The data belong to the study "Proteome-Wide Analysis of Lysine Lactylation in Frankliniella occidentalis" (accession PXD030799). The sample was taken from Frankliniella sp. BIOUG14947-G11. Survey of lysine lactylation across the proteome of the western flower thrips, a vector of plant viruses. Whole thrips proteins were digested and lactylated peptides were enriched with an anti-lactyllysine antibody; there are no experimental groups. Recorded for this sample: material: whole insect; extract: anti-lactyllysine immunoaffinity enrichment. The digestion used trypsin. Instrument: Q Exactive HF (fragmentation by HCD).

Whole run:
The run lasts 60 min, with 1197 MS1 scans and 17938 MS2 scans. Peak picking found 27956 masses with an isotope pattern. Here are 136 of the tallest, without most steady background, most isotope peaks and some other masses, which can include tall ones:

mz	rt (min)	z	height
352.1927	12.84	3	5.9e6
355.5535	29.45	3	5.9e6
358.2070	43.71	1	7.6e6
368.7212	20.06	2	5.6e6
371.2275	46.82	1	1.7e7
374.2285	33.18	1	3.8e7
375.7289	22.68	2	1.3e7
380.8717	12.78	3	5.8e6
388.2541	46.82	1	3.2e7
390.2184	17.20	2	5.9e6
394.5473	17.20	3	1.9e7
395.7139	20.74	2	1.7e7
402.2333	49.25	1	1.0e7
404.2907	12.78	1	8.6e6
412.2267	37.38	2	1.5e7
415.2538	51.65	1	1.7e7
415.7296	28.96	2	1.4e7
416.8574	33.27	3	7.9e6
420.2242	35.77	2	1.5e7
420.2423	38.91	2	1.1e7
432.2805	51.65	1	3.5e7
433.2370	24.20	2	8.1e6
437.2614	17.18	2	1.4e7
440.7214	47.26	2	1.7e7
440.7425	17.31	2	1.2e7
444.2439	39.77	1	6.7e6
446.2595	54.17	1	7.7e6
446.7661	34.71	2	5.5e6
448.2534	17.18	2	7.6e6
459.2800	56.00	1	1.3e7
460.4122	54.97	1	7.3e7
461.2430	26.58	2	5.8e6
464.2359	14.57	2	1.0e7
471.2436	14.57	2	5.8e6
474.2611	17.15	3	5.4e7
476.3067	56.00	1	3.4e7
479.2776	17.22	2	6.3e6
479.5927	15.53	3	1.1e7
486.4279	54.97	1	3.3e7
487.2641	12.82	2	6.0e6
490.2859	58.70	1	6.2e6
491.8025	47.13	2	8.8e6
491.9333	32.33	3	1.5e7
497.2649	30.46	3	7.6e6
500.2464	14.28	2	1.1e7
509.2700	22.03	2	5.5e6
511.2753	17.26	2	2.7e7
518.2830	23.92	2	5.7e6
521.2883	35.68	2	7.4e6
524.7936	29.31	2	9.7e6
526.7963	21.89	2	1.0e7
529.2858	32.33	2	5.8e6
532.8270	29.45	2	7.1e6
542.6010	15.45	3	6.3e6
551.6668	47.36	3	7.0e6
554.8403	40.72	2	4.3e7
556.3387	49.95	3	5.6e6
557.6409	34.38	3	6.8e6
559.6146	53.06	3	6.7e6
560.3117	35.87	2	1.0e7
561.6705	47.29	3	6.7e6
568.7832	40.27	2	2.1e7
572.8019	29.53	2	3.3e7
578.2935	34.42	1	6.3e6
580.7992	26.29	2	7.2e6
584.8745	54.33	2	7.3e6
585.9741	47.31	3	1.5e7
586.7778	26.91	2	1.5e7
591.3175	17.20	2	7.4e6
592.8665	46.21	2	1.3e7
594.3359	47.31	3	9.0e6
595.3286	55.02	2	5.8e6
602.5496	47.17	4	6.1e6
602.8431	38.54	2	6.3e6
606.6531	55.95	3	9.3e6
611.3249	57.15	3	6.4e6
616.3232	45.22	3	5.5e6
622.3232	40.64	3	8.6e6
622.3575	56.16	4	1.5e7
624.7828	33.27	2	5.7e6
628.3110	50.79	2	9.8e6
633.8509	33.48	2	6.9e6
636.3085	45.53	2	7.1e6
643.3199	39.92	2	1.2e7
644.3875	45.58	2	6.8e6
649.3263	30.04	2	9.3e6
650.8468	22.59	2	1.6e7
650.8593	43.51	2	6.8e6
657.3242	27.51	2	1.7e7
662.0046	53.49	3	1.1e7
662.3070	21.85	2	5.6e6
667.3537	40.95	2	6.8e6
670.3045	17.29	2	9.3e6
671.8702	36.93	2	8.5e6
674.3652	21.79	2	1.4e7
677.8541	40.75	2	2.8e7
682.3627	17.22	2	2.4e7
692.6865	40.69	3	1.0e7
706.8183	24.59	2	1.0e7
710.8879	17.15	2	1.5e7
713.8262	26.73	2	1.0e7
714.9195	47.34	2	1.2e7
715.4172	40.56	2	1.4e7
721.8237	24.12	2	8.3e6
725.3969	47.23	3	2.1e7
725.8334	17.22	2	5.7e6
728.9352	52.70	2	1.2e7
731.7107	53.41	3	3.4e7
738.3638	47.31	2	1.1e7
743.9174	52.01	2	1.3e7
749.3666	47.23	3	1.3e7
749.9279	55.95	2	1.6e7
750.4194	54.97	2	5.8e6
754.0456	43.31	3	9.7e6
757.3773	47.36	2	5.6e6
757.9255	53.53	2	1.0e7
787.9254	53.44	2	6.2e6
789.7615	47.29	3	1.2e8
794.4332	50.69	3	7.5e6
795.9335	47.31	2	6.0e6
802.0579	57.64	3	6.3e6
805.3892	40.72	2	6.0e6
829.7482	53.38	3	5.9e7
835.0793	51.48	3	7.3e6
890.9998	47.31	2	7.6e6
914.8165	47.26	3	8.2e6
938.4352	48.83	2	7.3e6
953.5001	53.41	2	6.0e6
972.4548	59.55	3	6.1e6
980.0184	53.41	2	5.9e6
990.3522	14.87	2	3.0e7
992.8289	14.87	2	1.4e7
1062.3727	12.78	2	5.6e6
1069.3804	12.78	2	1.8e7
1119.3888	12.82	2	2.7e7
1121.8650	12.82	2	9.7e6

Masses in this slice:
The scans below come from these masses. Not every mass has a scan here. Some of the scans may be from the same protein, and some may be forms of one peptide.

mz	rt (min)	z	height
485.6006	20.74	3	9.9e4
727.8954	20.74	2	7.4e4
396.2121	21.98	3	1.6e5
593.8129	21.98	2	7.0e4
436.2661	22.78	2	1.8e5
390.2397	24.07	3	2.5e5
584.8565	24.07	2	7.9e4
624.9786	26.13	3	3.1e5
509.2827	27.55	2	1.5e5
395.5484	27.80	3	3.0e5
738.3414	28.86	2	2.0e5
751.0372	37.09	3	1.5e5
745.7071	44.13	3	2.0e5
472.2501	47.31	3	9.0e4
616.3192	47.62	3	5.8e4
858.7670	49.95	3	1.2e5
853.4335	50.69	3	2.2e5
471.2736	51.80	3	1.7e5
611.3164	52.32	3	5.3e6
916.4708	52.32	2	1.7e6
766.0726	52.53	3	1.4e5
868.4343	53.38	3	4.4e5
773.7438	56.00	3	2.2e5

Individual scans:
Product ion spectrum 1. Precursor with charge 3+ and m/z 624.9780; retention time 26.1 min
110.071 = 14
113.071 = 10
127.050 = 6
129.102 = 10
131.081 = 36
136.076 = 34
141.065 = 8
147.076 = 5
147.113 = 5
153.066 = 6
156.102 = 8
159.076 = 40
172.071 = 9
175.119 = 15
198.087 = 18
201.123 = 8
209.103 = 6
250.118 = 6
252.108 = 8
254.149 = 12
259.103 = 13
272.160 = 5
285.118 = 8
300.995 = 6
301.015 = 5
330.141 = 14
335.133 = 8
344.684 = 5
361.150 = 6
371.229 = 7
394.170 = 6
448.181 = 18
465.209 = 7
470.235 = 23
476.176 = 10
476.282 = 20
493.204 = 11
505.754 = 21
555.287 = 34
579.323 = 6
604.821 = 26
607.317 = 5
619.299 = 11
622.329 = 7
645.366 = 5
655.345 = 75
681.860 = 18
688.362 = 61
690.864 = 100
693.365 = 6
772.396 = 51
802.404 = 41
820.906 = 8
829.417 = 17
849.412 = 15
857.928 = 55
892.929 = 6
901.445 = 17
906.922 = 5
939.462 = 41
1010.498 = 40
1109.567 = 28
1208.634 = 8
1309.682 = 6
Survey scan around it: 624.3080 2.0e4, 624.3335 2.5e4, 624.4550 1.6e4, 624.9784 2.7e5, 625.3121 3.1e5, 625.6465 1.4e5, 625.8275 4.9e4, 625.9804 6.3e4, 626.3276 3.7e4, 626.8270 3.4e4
Suggested sequence: ASGNYATVVAHNPDTK[Lactyl]R
Estimated confidence: 75%
Other possibilities: nothing close
Protein: Large ribosomal subunit protein uL2 (LOC113208498, A0A6J1SKL8, Frankliniella occidentalis), if the peptide is right
Matched peaks: 110.07 is Imm-H, 131.08 is a2, 136.08 is Imm-Y, 141.07 is b2-H2O, 159.08 is b2, 172.07 is internal-GN, 175.12 is y1, 198.09 is b3-H2O, 201.12 is internal-TV, 209.10 is internal-AH, 252.11 is internal-HN, 254.15 is internal-ATV-H2O, 259.10 is internal-SGN, 272.16 is internal-ATV, 330.14 is b4, 335.13 is internal-GNY, 344.68 is y5 2+, 371.23 is internal-ATVV, 465.21 is a5, 470.24 is y7 2+, 476.18 is b5-NH3, 476.28 is y3, 493.20 is b5, 505.75 is y8 2+, 555.29 is y9 2+, 604.82 is y10 2+, 619.30 is p-NH3 3+, 655.35 is y11 2+, 681.86 is y12-H2O 2+, 688.36 is y5, 690.86 is y12 2+, 772.40 is y13 2+, 802.40 is y6, 820.91 is y14-NH3 2+, 829.42 is y14 2+, 849.41 is y15-NH3 2+, 857.93 is y15 2+, 892.93 is y16-NH3 2+, 901.45 is y16 2+, 939.46 is y7, 1010.50 is y8, 1109.57 is y9, 1208.63 is y10, 1309.68 is y11

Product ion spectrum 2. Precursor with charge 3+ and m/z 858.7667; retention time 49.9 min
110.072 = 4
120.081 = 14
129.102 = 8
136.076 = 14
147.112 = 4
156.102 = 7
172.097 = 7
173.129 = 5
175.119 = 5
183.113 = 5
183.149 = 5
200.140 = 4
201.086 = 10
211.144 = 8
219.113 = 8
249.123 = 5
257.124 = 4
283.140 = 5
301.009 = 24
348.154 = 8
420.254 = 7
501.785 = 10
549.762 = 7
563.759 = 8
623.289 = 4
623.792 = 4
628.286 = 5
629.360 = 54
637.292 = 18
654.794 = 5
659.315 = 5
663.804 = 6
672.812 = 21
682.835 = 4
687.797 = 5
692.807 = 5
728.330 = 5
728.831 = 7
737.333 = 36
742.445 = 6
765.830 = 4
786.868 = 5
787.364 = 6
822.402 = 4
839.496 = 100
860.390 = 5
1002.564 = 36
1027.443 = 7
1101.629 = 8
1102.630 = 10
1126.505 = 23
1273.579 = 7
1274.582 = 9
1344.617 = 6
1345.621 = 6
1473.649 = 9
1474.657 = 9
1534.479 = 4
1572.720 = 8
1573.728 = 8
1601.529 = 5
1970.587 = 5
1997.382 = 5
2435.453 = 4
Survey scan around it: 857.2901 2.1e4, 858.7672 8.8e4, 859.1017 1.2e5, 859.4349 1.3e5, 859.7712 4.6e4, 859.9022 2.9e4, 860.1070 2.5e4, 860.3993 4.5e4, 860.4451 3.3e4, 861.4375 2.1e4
Suggested sequence: AGQAK[hydroxyisobutyryl]SHSGDVFAEVYPLPANTVK picked at isotope +2
Estimated confidence: 20%
Other possibilities: AGQ[Deamidated]AK[hydroxyisobutyryl]SHSGDVFAEVYPLPANTVK picked at isotope +1, 15%
A deamidated peptide is hard to tell from a heavier isotope of the unmodified one.
Protein: Vitellogenin-1-like (LOC113214411, A0A9C6XBK8, Frankliniella occidentalis), if the peptide is right
Matched peaks for the leading candidate: 110.07 is Imm-H, 120.08 is Imm-F, 129.10 is y1-H2O, 136.08 is Imm-Y, 147.11 is y1, 257.12 is b3, 283.14 is internal-PAN, 348.15 is internal-FAE, 420.25 is y8 2+, 501.79 is y9 2+, 629.36 is y6, 742.45 is y7, 839.50 is y8, 1002.56 is y9, 1101.63 is y10, 1102.63 is y10 M+1

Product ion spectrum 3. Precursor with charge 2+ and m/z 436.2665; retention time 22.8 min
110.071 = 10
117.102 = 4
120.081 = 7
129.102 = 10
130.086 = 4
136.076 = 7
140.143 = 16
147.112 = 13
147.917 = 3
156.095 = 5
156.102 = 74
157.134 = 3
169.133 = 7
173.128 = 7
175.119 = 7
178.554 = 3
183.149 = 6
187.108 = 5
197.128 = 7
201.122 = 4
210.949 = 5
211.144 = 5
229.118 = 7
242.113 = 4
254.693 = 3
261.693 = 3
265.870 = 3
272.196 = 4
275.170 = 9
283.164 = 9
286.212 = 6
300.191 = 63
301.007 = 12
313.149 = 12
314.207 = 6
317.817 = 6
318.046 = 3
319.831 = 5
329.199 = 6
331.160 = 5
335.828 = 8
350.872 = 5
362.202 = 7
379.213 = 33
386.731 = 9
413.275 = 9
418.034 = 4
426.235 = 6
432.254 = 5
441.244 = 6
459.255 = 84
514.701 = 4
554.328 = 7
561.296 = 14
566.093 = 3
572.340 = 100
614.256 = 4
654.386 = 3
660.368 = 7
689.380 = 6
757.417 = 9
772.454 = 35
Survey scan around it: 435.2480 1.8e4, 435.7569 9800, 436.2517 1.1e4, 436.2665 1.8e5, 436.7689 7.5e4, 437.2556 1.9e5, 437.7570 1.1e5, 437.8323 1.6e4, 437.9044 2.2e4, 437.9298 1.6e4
Suggested sequence: VK[Lactyl]LPSGAK
Estimated confidence: 90%
Other possibilities: nothing close
Protein: Large ribosomal subunit protein uL2 (LOC113208498, A0A6J1SKL8, Frankliniella occidentalis)
Matched peaks: 129.10 is y1-H2O, 130.09 is y1-NH3, 147.11 is y1, 183.15 is internal-LP-CO, 201.12 is y2-NH3, 211.14 is internal-LP, 242.11 is internal-PSG, 272.20 is a2, 275.17 is y3, 283.16 is b2-NH3, 286.21 is internal-K[Lactyl]L-CO, 300.19 is b2, 313.15 is internal-PSGA, 314.21 is internal-K[Lactyl]L, 362.20 is y4, 386.73 is y7 2+, 413.28 is b3, 441.24 is y5-H2O, 459.26 is y5, 554.33 is y6-H2O, 572.34 is y6, 654.39 is b6, 772.45 is y7

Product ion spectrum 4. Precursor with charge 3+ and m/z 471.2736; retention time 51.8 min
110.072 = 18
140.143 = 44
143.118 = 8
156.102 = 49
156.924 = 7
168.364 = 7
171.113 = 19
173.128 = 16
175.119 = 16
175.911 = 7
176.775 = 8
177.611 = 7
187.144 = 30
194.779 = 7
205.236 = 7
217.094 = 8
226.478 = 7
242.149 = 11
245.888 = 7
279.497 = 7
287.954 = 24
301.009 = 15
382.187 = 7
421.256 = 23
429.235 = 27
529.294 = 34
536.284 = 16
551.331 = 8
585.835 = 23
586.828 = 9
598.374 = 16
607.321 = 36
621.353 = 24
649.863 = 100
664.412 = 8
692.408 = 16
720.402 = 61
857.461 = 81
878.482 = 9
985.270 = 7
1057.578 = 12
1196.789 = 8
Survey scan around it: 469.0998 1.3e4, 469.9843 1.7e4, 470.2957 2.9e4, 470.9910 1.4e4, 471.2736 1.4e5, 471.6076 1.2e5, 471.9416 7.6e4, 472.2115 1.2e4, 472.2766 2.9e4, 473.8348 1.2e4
Suggested sequence: IGALK[Lactyl]HLADFVR
Estimated confidence: 90%
Other possibilities: nothing close
Protein: Serine/threonine-protein phosphatase 4 regulatory subunit 1 (LOC113203049, A0A9C6TZB4, Frankliniella occidentalis)
Matched peaks: 110.07 is Imm-H, 143.12 is a2, 171.11 is b2, 175.12 is y1, 242.15 is b3, 421.26 is y3, 429.24 is y7 2+, 529.29 is y8 2+, 536.28 is y4, 585.84 is y9 2+, 607.32 is y5, 621.35 is y10 2+, 649.86 is y11 2+, 664.41 is a6, 692.41 is b6, 720.40 is y6, 857.46 is y7, 1057.58 is y8

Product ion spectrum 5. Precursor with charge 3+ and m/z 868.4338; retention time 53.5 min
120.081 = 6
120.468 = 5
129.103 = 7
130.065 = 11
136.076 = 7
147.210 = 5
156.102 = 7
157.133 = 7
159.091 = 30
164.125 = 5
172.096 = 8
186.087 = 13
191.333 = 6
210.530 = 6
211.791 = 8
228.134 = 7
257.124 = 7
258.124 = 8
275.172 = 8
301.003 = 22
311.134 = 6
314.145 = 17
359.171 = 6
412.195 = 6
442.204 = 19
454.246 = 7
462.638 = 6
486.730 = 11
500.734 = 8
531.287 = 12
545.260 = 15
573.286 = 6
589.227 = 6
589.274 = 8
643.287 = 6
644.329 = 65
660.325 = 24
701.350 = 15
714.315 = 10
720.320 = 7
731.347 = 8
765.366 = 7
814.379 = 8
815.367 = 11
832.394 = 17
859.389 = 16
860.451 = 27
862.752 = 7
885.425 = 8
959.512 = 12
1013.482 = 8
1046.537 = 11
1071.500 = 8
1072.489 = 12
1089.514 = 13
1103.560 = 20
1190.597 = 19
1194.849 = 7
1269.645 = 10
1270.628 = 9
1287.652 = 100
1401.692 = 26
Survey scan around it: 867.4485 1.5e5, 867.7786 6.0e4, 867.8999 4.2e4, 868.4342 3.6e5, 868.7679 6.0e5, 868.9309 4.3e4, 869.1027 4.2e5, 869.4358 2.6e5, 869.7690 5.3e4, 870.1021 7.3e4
Suggested sequence: NAQQFAATWAINPSGSVK[Lactyl]EQQQK
Estimated confidence: 90%
Other possibilities: nothing close
Protein: Vitellogenin-1-like (LOC113214411, A0A9C6XBK8, Frankliniella occidentalis)
Matched peaks: 120.08 is Imm-F, 129.10 is y1-H2O, 159.09 is Imm-W, 186.09 is b2, 228.13 is internal-IN, 257.12 is internal-QQ, 258.12 is internal-WA, 275.17 is y2, 314.15 is b3, 359.17 is internal-ATW, 442.20 is b4, 531.29 is y4, 589.27 is b5, 643.29 is b6-NH3, 644.33 is y11 2+, 660.33 is y5, 701.35 is y12 2+, 714.32 is b7-NH3, 731.35 is b7, 814.38 is b8-H2O, 815.37 is b8-NH3, 832.39 is b8, 860.45 is y6, 862.75 is p-NH3 3+, 959.51 is y7, 1046.54 is y8, 1071.50 is b10-H2O, 1072.49 is b10-NH3, 1089.51 is b10, 1103.56 is y9, 1190.60 is y10, 1269.65 is y11-H2O, 1270.63 is y11-NH3, 1287.65 is y11, 1401.69 is y12

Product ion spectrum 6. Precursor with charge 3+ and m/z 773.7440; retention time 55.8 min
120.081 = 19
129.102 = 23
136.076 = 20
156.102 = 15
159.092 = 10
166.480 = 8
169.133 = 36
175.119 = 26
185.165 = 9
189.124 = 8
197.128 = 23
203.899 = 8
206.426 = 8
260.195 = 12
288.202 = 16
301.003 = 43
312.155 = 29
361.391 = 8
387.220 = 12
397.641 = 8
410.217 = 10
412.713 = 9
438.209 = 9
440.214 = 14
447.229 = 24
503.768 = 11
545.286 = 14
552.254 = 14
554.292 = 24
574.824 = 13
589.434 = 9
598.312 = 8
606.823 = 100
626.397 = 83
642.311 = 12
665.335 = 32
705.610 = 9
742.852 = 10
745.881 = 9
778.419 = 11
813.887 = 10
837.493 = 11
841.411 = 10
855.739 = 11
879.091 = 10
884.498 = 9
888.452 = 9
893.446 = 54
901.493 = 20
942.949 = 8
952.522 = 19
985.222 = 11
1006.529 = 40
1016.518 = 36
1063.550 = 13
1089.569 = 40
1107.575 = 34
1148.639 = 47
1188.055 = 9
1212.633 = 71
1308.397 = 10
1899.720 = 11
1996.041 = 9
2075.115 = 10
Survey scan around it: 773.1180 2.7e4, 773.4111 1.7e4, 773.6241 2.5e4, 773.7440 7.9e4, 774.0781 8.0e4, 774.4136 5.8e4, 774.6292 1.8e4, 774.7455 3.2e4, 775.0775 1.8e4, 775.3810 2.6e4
Suggested sequence: TAQHNILDLTPVDQM[Oxidation]PIQLR
Estimated confidence: 99%
Other possibilities: nothing close
Protein: Vitellogenin-1-like (LOC113214411, A0A9C6XBK8, Frankliniella occidentalis)
Matched peaks: 169.13 is internal-PV-CO, 175.12 is y1, 197.13 is internal-PV, 288.20 is y2, 312.16 is internal-PVD, 387.22 is y6 2+, 410.22 is a4, 438.21 is b4, 440.21 is internal-PVDQ, 447.23 is b8 2+, 503.77 is b9 2+, 545.29 is b10-H2O 2+, 552.25 is b5, 554.29 is b10 2+, 574.82 is y10-CH4SO 2+, 598.31 is y10-NH3 2+, 606.82 is y10 2+, 626.40 is y5, 665.34 is b6, 778.42 is b7, 837.49 is y7-CH4SO, 893.45 is b8, 901.49 is y7, 952.52 is y8-CH4SO, 1006.53 is b9, 1016.52 is y8, 1089.57 is b10-H2O, 1107.58 is b10, 1148.64 is y10-CH4SO, 1212.63 is y10

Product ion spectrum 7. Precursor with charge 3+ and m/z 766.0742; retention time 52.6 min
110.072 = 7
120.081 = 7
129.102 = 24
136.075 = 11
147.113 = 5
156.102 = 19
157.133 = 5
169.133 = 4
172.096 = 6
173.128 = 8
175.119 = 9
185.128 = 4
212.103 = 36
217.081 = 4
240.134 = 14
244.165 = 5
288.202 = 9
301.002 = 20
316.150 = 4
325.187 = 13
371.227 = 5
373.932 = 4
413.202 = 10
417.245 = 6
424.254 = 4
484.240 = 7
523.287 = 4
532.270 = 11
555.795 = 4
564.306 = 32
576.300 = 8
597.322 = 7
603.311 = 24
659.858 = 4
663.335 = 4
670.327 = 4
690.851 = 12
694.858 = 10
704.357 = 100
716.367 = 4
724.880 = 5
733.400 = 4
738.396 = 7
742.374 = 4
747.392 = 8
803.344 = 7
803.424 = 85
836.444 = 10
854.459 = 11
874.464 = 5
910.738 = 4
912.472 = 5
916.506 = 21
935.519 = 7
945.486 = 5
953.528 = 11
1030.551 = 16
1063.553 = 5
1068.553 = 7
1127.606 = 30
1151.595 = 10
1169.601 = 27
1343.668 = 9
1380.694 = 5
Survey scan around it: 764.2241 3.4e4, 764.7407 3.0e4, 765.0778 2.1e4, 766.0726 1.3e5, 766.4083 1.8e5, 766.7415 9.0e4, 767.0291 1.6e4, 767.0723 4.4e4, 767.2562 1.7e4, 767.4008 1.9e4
Suggested sequence: EKPDK[Lactyl]ALVDTPNIVTADELR
Estimated confidence: 85%
Other possibilities: nothing close
Protein: Uncharacterized protein LOC113205622 (LOC113205622, A0A6J1SEP5, Frankliniella occidentalis)
Matched peaks: 157.13 is internal-AL-CO, 175.12 is y1, 185.13 is internal-AL, 212.10 is internal-PN, 217.08 is internal-DT, 240.13 is b2-H2O, 288.20 is y2, 316.15 is internal-DK[Lactyl], 325.19 is internal-PNI, 413.20 is internal-PDK[Lactyl], 417.25 is y3, 424.25 is internal-PNIV, 484.24 is internal-PDK[Lactyl]A, 532.27 is y4, 555.80 is y10-NH3 2+, 564.31 is y10 2+, 576.30 is b10-H2O 2+, 597.32 is internal-PDK[Lactyl]AL, 603.31 is y5, 663.34 is y12-H2O 2+, 690.85 is b12 2+, 704.36 is y6, 738.40 is b13-H2O 2+, 747.39 is b13 2+, 803.42 is y7, 836.44 is b7-H2O, 854.46 is b7, 874.46 is b16-NH3 2+, 916.51 is y8, 935.52 is b8-H2O, 953.53 is b8, 1030.55 is y9, 1068.55 is b9, 1127.61 is y10, 1151.60 is b10-H2O, 1169.60 is b10, 1343.67 is y12, 1380.69 is b12

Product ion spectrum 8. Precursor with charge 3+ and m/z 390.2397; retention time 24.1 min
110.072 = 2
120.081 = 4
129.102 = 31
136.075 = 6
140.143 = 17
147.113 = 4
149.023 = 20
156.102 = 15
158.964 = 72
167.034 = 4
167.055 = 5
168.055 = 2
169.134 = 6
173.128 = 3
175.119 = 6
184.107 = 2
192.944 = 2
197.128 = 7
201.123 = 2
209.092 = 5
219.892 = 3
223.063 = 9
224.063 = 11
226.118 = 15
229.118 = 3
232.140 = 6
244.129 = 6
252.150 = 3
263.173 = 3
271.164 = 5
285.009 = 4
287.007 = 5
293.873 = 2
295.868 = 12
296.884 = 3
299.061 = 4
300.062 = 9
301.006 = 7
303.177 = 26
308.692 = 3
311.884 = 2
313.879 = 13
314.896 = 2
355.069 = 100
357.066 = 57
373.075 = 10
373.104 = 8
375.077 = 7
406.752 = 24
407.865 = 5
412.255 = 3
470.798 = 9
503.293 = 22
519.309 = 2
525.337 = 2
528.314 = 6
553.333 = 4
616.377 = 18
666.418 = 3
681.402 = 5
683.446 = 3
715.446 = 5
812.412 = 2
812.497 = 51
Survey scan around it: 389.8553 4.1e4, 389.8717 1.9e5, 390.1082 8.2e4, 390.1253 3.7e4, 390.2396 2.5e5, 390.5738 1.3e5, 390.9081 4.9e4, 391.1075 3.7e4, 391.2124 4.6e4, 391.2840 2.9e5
Suggested sequence: IDKPVLK[Lactyl]AGR
Estimated confidence: 90%
Other possibilities: nothing close
Protein: Large ribosomal subunit protein uL2 (LOC113208498, A0A6J1SKL8, Frankliniella occidentalis)
Matched peaks: 175.12 is y1, 201.12 is a2, 229.12 is b2, 232.14 is y2, 252.15 is y4 2+, 303.18 is y3, 308.69 is y5 2+, 406.75 is y7 2+, 470.80 is y8 2+, 503.29 is y4, 519.31 is y9-H2O 2+, 525.34 is a5, 528.31 is y9 2+, 553.33 is b5, 616.38 is y5, 666.42 is b6, 715.45 is y6, 812.50 is y7

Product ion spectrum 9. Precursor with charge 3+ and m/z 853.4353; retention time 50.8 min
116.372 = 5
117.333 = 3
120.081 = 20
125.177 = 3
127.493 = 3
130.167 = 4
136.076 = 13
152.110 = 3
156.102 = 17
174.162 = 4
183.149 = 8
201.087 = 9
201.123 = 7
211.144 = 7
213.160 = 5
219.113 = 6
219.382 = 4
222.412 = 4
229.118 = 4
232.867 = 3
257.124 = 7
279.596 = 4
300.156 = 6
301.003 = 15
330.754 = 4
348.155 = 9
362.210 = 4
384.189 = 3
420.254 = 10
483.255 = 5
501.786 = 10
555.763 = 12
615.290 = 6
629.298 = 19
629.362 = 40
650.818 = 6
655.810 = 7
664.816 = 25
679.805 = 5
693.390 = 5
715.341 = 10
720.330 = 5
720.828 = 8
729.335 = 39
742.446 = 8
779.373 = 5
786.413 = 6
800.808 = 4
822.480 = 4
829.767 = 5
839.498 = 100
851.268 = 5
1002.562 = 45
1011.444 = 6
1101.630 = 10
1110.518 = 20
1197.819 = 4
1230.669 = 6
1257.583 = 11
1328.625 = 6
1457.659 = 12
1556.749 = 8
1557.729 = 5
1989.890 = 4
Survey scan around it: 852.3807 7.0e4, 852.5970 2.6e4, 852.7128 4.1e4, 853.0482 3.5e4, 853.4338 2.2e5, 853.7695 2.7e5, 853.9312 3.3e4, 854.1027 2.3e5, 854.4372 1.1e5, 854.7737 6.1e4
Suggested sequence: AGQAK[Lactyl]SHSGDVFAEVYPLPANTVK
Estimated confidence: 25%
Other possibilities: nothing close
Protein: Vitellogenin-1-like (LOC113214411, A0A9C6XBK8, Frankliniella occidentalis), if the peptide is right
Matched peaks: 120.08 is Imm-F, 136.08 is Imm-Y, 183.15 is internal-PL-CO, 201.09 is internal-AE, 201.12 is internal-TV, 211.14 is internal-PL, 219.11 is internal-FA, 229.12 is internal-EV, 257.12 is b3, 300.16 is internal-AEV, 348.16 is internal-FAE, 384.19 is internal-PANT, 420.25 is y8 2+, 483.26 is internal-PANTV, 501.79 is y9 2+, 555.76 is b11 2+, 629.30 is b12 2+, 629.36 is y6, 655.81 is b13-H2O 2+, 664.82 is b13 2+, 720.33 is b14-H2O 2+, 720.83 is b14-NH3 2+, 729.34 is b14 2+, 742.45 is y7, 822.48 is y8-NH3, 839.50 is y8, 1002.56 is y9, 1011.44 is b10, 1101.63 is y10, 1110.52 is b11, 1230.67 is y11, 1257.58 is b12, 1328.63 is b13, 1457.66 is b14, 1556.75 is b15

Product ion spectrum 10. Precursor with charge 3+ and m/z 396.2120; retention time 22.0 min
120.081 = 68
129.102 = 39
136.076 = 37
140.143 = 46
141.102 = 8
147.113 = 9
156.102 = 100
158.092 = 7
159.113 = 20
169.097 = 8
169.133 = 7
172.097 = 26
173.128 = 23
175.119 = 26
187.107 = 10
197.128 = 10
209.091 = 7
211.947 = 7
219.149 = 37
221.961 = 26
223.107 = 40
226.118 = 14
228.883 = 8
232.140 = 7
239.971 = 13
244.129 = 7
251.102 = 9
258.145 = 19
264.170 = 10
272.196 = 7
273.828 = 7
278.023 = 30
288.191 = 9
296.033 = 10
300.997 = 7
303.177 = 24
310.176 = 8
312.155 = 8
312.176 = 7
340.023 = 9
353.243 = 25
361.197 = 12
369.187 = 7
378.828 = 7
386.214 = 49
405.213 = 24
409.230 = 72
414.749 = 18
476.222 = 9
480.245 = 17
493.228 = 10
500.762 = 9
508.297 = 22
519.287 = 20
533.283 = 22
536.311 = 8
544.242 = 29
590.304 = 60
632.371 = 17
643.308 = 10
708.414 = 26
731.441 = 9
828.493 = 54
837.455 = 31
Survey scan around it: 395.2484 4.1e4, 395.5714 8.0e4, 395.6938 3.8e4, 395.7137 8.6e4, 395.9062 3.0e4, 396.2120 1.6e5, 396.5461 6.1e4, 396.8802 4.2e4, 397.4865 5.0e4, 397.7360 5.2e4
Suggested sequence: VSYEK[Lactyl]VPHR
Estimated confidence: 90%
Other possibilities: nothing close
Protein: NADH dehydrogenase [ubiquinone] 1 alpha subcomplex subunit 13 (LOC113218417, A0A6J1TVB8, Frankliniella occidentalis)
Matched peaks: 136.08 is Imm-Y, 158.09 is y1-NH3, 159.11 is a2, 169.10 is b2-H2O, 175.12 is y1, 187.11 is b2, 312.18 is y2, 409.23 is y3, 493.23 is internal-YEK[Lactyl], 500.76 is y7 2+, 508.30 is y4, 708.41 is y5, 837.46 is y6

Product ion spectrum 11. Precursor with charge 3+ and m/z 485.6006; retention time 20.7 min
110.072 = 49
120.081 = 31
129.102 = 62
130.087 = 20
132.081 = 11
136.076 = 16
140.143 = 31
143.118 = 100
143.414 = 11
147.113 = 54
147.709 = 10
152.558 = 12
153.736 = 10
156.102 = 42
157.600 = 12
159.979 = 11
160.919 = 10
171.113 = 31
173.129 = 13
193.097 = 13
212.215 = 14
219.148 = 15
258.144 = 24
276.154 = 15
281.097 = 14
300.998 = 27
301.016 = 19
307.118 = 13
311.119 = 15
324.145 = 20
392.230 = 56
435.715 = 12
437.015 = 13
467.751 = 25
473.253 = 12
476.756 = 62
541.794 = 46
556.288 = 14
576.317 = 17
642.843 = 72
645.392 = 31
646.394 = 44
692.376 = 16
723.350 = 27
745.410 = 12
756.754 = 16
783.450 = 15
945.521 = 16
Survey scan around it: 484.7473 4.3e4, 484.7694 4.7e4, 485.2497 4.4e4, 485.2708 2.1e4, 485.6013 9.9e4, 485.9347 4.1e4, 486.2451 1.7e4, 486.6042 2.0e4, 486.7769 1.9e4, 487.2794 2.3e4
Suggested sequence: AVTTHK[Lactyl]EQVIEK
Estimated confidence: 90%
Other possibilities: nothing close
Protein: V-type proton ATPase subunit G (LOC113202183, A0A6J1RSS7, Frankliniella occidentalis)
Matched peaks: 110.07 is Imm-H, 129.10 is y1-H2O, 130.09 is y1-NH3, 143.12 is a2, 147.11 is y1, 171.11 is b2, 258.14 is y2-H2O, 276.15 is y2, 541.79 is y8 2+, 642.84 is y10 2+, 692.38 is y11 2+, 745.41 is y6, 945.52 is y7

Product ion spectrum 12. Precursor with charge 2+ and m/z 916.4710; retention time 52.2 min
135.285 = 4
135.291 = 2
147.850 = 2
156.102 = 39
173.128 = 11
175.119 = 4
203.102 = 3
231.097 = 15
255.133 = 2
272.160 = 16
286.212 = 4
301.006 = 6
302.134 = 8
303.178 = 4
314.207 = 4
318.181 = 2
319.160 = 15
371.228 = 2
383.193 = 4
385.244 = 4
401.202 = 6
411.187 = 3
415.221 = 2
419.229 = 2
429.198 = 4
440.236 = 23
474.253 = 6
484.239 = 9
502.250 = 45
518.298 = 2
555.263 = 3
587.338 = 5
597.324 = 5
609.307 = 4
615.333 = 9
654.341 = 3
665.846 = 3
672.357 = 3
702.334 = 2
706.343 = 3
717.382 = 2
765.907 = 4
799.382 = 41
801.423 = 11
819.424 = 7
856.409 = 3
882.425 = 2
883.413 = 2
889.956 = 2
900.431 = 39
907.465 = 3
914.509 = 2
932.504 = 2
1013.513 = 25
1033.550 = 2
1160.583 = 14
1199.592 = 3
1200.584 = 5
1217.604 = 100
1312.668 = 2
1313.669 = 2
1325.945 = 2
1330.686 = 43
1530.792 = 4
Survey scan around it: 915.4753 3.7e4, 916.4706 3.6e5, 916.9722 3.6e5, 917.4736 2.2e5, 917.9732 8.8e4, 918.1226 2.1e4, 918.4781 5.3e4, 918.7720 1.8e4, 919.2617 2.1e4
Suggested sequence: TEAK[Lactyl]IGFITPFDHQR
Estimated confidence: 90%
Other possibilities: nothing close
Protein: Vitellogenin-1-like (LOC113214411, A0A9C6XBK8, Frankliniella occidentalis)
Matched peaks: 175.12 is y1, 203.10 is a2, 231.10 is b2, 272.16 is internal-AK[Lactyl], 286.21 is internal-K[Lactyl]I-CO, 302.13 is b3, 303.18 is y2, 314.21 is internal-K[Lactyl]I, 318.18 is internal-IGF, 371.23 is internal-K[Lactyl]IG, 383.19 is internal-EAK[Lactyl]-H2O, 385.24 is internal-AK[Lactyl]I, 401.20 is internal-EAK[Lactyl], 419.23 is internal-GFIT, 440.24 is y3, 474.25 is a4, 484.24 is b4-H2O, 502.25 is b4, 518.30 is internal-K[Lactyl]IGF, 555.26 is y4, 587.34 is a5, 597.32 is b5-H2O, 609.31 is y10 2+, 615.33 is b5, 654.34 is b6-H2O, 665.85 is y11 2+, 672.36 is b6, 702.33 is y5, 765.91 is y12 2+, 799.38 is y6, 801.42 is y13 2+, 819.42 is b7, 882.43 is y7-H2O, 883.41 is y7-NH3, 900.43 is y7, 907.47 is p-H2O 2+, 932.50 is b8, 1013.51 is y8, 1033.55 is b9, 1160.58 is y9, 1199.59 is y10-H2O, 1200.58 is y10-NH3, 1217.60 is y10, 1312.67 is y11-H2O, 1313.67 is y11-NH3, 1330.69 is y11, 1530.79 is y12

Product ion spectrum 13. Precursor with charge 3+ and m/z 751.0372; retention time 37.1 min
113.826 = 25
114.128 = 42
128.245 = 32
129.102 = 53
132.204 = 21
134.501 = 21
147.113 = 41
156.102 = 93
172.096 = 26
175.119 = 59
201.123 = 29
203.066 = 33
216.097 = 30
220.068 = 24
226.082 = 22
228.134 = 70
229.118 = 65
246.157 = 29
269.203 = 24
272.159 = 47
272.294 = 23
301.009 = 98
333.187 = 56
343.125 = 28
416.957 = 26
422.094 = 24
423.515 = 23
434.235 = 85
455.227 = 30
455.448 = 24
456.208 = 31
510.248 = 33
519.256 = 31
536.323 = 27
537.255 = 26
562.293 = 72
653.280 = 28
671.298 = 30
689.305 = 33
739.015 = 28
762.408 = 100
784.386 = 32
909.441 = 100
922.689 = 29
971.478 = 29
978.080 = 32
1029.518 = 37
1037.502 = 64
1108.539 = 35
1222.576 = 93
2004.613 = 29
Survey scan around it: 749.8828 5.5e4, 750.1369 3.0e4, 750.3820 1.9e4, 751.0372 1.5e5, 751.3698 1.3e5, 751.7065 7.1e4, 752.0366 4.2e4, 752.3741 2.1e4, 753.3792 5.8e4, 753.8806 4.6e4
Suggested sequence: LDSSASQININAQM[Oxidation]K[Lactyl]QTSAR
Estimated confidence: 75%
Other possibilities: nothing close
Protein: Vitellogenin-1-like (LOC113214411, A0A9C6XBK8, Frankliniella occidentalis), if the peptide is right
Matched peaks: 175.12 is y1, 201.12 is a2, 203.07 is internal-DS, 216.10 is internal-SQ, 228.13 is internal-IN, 229.12 is b2, 246.16 is y2, 333.19 is y3, 434.24 is y4, 455.23 is y7 2+, 456.21 is b5-H2O, 510.25 is y8-H2O 2+, 519.26 is y8 2+, 562.29 is y5, 671.30 is b7-H2O, 689.31 is b7, 762.41 is y6, 784.39 is b8-H2O, 909.44 is y7, 1029.52 is b10, 1037.50 is y8, 1108.54 is y9, 1222.58 is y10

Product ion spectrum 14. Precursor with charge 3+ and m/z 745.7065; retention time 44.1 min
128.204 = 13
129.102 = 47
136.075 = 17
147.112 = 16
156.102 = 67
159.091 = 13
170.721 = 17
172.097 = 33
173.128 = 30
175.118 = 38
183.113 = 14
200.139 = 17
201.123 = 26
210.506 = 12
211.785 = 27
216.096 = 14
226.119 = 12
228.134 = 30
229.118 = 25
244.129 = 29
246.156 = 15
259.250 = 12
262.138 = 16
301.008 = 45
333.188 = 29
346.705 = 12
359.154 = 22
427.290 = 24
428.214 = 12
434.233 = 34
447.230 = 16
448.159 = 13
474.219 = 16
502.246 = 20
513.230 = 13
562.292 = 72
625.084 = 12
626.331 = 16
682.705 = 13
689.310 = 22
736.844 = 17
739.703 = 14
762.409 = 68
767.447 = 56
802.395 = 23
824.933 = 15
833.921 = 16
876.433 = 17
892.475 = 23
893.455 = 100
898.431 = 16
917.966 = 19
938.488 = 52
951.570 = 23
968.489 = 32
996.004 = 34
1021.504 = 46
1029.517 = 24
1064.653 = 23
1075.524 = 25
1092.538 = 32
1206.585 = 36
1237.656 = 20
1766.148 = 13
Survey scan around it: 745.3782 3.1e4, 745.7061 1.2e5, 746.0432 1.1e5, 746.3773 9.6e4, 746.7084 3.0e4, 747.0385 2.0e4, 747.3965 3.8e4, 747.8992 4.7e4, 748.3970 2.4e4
Suggested sequence: LDSSASQININAQMK[Lactyl]QTSAR
Estimated confidence: 75%
Other possibilities: nothing close
Protein: Vitellogenin-1-like (LOC113214411, A0A9C6XBK8, Frankliniella occidentalis), if the peptide is right
Matched peaks: 175.12 is y1, 200.14 is internal-IN-CO, 201.12 is a2, 216.10 is internal-SQ, 228.13 is internal-IN, 229.12 is b2, 246.16 is y2, 333.19 is y3, 434.23 is y4, 447.23 is y7 2+, 474.22 is b5, 502.25 is y8-H2O 2+, 562.29 is y5, 689.31 is b7, 739.70 is p-H2O 3+, 762.41 is y6, 802.40 is b8, 876.43 is y7-NH3, 893.46 is y7, 898.43 is b9-H2O, 1021.50 is y8, 1029.52 is b10, 1075.52 is y9-NH3, 1092.54 is y9, 1206.59 is y10

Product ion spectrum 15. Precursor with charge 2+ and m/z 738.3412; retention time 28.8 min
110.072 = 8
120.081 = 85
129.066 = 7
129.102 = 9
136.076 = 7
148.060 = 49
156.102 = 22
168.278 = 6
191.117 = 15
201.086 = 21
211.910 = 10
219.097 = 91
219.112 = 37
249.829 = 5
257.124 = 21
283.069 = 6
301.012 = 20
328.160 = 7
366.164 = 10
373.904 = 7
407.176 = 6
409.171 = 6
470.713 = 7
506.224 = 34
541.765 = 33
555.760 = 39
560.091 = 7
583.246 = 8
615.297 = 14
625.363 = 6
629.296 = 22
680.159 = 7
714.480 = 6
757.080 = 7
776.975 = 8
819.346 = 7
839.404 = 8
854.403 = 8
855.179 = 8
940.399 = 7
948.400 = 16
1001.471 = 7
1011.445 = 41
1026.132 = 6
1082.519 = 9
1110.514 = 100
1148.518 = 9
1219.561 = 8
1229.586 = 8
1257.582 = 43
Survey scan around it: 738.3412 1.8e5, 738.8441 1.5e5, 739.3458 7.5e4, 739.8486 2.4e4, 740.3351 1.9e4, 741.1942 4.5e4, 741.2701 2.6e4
Suggested sequence: AGQAK[Lactyl]SHSGDVFAE
Estimated confidence: 90%
Other possibilities: nothing close
Protein: Vitellogenin-1-like (LOC113214411, A0A9C6XBK8, Frankliniella occidentalis)
Matched peaks: 110.07 is Imm-H, 120.08 is Imm-F, 129.07 is b2, 148.06 is y1, 191.12 is internal-FA-CO, 201.09 is y2-H2O, 219.10 is y2, 219.11 is internal-FA, 257.12 is b3, 328.16 is b4, 366.16 is y3, 506.22 is b10 2+, 555.76 is b11 2+, 629.30 is b12 2+, 839.40 is b8, 948.40 is y9, 1011.45 is b10, 1082.52 is a11, 1110.51 is b11, 1148.52 is y10, 1219.56 is y11, 1229.59 is a12, 1257.58 is b12

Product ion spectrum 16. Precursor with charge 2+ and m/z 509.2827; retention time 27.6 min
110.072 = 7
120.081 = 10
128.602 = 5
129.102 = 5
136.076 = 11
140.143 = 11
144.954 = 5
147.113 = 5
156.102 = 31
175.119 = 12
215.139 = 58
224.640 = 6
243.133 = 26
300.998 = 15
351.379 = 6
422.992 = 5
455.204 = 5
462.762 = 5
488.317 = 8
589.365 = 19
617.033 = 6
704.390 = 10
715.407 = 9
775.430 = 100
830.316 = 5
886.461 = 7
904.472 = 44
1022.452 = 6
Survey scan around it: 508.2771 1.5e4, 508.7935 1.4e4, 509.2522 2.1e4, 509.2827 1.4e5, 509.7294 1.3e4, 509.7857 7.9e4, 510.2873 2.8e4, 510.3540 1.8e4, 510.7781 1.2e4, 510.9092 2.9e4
Suggested sequence: IEADTK[Lactyl]LR
Estimated confidence: 90%
Other possibilities: nothing close
Protein: V-type proton ATPase subunit G (LOC113202183, A0A6J1RSS7, Frankliniella occidentalis)
Matched peaks: 175.12 is y1, 215.14 is a2, 243.13 is b2, 488.32 is y3, 589.37 is y4, 704.39 is y5, 775.43 is y6, 886.46 is y7-H2O, 904.47 is y7

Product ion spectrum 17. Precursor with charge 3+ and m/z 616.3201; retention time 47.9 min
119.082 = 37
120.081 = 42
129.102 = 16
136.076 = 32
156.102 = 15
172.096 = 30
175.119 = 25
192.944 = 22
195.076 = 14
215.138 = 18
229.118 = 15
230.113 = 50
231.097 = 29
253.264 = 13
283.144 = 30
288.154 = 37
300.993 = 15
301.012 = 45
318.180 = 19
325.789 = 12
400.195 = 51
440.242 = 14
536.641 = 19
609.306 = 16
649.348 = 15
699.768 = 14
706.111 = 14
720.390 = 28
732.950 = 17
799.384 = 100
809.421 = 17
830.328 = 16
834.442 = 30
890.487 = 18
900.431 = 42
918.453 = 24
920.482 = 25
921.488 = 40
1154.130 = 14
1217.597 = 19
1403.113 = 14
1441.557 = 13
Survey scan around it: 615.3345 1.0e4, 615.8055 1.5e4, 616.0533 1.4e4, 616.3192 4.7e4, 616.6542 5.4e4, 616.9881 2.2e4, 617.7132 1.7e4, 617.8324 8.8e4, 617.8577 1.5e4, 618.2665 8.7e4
Suggested sequence: TEAK[hydroxyisobutyryl]IGFITPFDHQR picked at isotope +1
Estimated confidence: 40%
Other possibilities: nothing close
Protein: Vitellogenin-1-like (LOC113214411, A0A9C6XBK8, Frankliniella occidentalis), if the peptide is right
Matched peaks: 120.08 is Imm-F, 175.12 is y1, 231.10 is b2, 318.18 is internal-IGF, 400.20 is y6 2+, 609.31 is y10 2+, 799.38 is y6, 900.43 is y7, 1217.60 is y10

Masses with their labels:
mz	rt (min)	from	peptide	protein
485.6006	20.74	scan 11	AVTTHK[Lactyl]EQVIEK	V-type proton ATPase subunit G (A0A6J1RSS7)
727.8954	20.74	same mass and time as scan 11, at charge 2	AVTTHK[Lactyl]EQVIEK	V-type proton ATPase subunit G (A0A6J1RSS7)
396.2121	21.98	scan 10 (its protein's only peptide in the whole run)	VSYEK[Lactyl]VPHR	NADH dehydrogenase [ubiquinone] 1 alpha subcomplex subunit 13 (A0A6J1TVB8) (rests on one peptide)
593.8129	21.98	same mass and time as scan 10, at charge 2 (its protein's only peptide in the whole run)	VSYEK[Lactyl]VPHR	NADH dehydrogenase [ubiquinone] 1 alpha subcomplex subunit 13 (A0A6J1TVB8) (rests on one peptide)
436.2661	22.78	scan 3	VK[Lactyl]LPSGAK	Large ribosomal subunit protein uL2 (A0A6J1SKL8)
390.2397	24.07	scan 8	IDKPVLK[Lactyl]AGR	Large ribosomal subunit protein uL2 (A0A6J1SKL8)
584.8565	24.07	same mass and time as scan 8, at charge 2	IDKPVLK[Lactyl]AGR	Large ribosomal subunit protein uL2 (A0A6J1SKL8)
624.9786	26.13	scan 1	ASGNYATVVAHNPDTK[Lactyl]R (uncertain)	Large ribosomal subunit protein uL2 (A0A6J1SKL8), if the peptide is right
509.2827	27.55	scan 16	IEADTK[Lactyl]LR	V-type proton ATPase subunit G (A0A6J1RSS7)
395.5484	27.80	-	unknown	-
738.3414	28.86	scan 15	AGQAK[Lactyl]SHSGDVFAE	Vitellogenin-1-like (A0A9C6XBK8)
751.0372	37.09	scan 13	LDSSASQININAQM[Oxidation]K[Lactyl]QTSAR (uncertain)	Vitellogenin-1-like (A0A9C6XBK8), if the peptide is right
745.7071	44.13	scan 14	LDSSASQININAQMK[Lactyl]QTSAR (uncertain)	Vitellogenin-1-like (A0A9C6XBK8), if the peptide is right
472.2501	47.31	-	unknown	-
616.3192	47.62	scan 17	TEAK[hydroxyisobutyryl]IGFITPFDHQR picked at isotope +1 (only a guess)	Vitellogenin-1-like (A0A9C6XBK8), if the peptide is right
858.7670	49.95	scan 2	AGQAK[hydroxyisobutyryl]SHSGDVFAEVYPLPANTVK picked at isotope +2 (only a guess)	Vitellogenin-1-like (A0A9C6XBK8), if the peptide is right
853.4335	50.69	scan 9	AGQAK[Lactyl]SHSGDVFAEVYPLPANTVK (only a guess)	Vitellogenin-1-like (A0A9C6XBK8), if the peptide is right
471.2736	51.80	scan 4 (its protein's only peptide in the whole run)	IGALK[Lactyl]HLADFVR	Serine/threonine-protein phosphatase 4 regulatory subunit 1 (A0A9C6TZB4) (rests on one peptide)
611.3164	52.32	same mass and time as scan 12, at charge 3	TEAK[Lactyl]IGFITPFDHQR	Vitellogenin-1-like (A0A9C6XBK8)
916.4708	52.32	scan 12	TEAK[Lactyl]IGFITPFDHQR	Vitellogenin-1-like (A0A9C6XBK8)
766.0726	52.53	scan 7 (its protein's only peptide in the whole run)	EKPDK[Lactyl]ALVDTPNIVTADELR	Uncharacterized protein LOC113205622 (A0A6J1SEP5) (rests on one peptide)
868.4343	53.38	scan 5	NAQQFAATWAINPSGSVK[Lactyl]EQQQK	Vitellogenin-1-like (A0A9C6XBK8)
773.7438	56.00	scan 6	TAQHNILDLTPVDQM[Oxidation]PIQLR	Vitellogenin-1-like (A0A9C6XBK8)

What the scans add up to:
- Scans 3 and 8: 2 peptides of Large ribosomal subunit protein uL2 (LOC113208498, A0A6J1SKL8, Frankliniella occidentalis). These scans cover residues 148-155 and 175-184 of its 258 residues. Scan 1 may belong here too.
- Scans 5, 6, 12 and 15: 4 peptides of Vitellogenin-1-like (LOC113214411, A0A9C6XBK8, Frankliniella occidentalis). These scans cover residues 242-256, 308-327, 841-854 and 918-940 of its 1036 residues. Scans 2, 9, 13, 14 and 17 may belong here too.
- Scans 11 and 16: 2 peptides of V-type proton ATPase subunit G (LOC113202183, A0A6J1RSS7, Frankliniella occidentalis). These scans cover residues 73-80 and 87-98 of its 120 residues.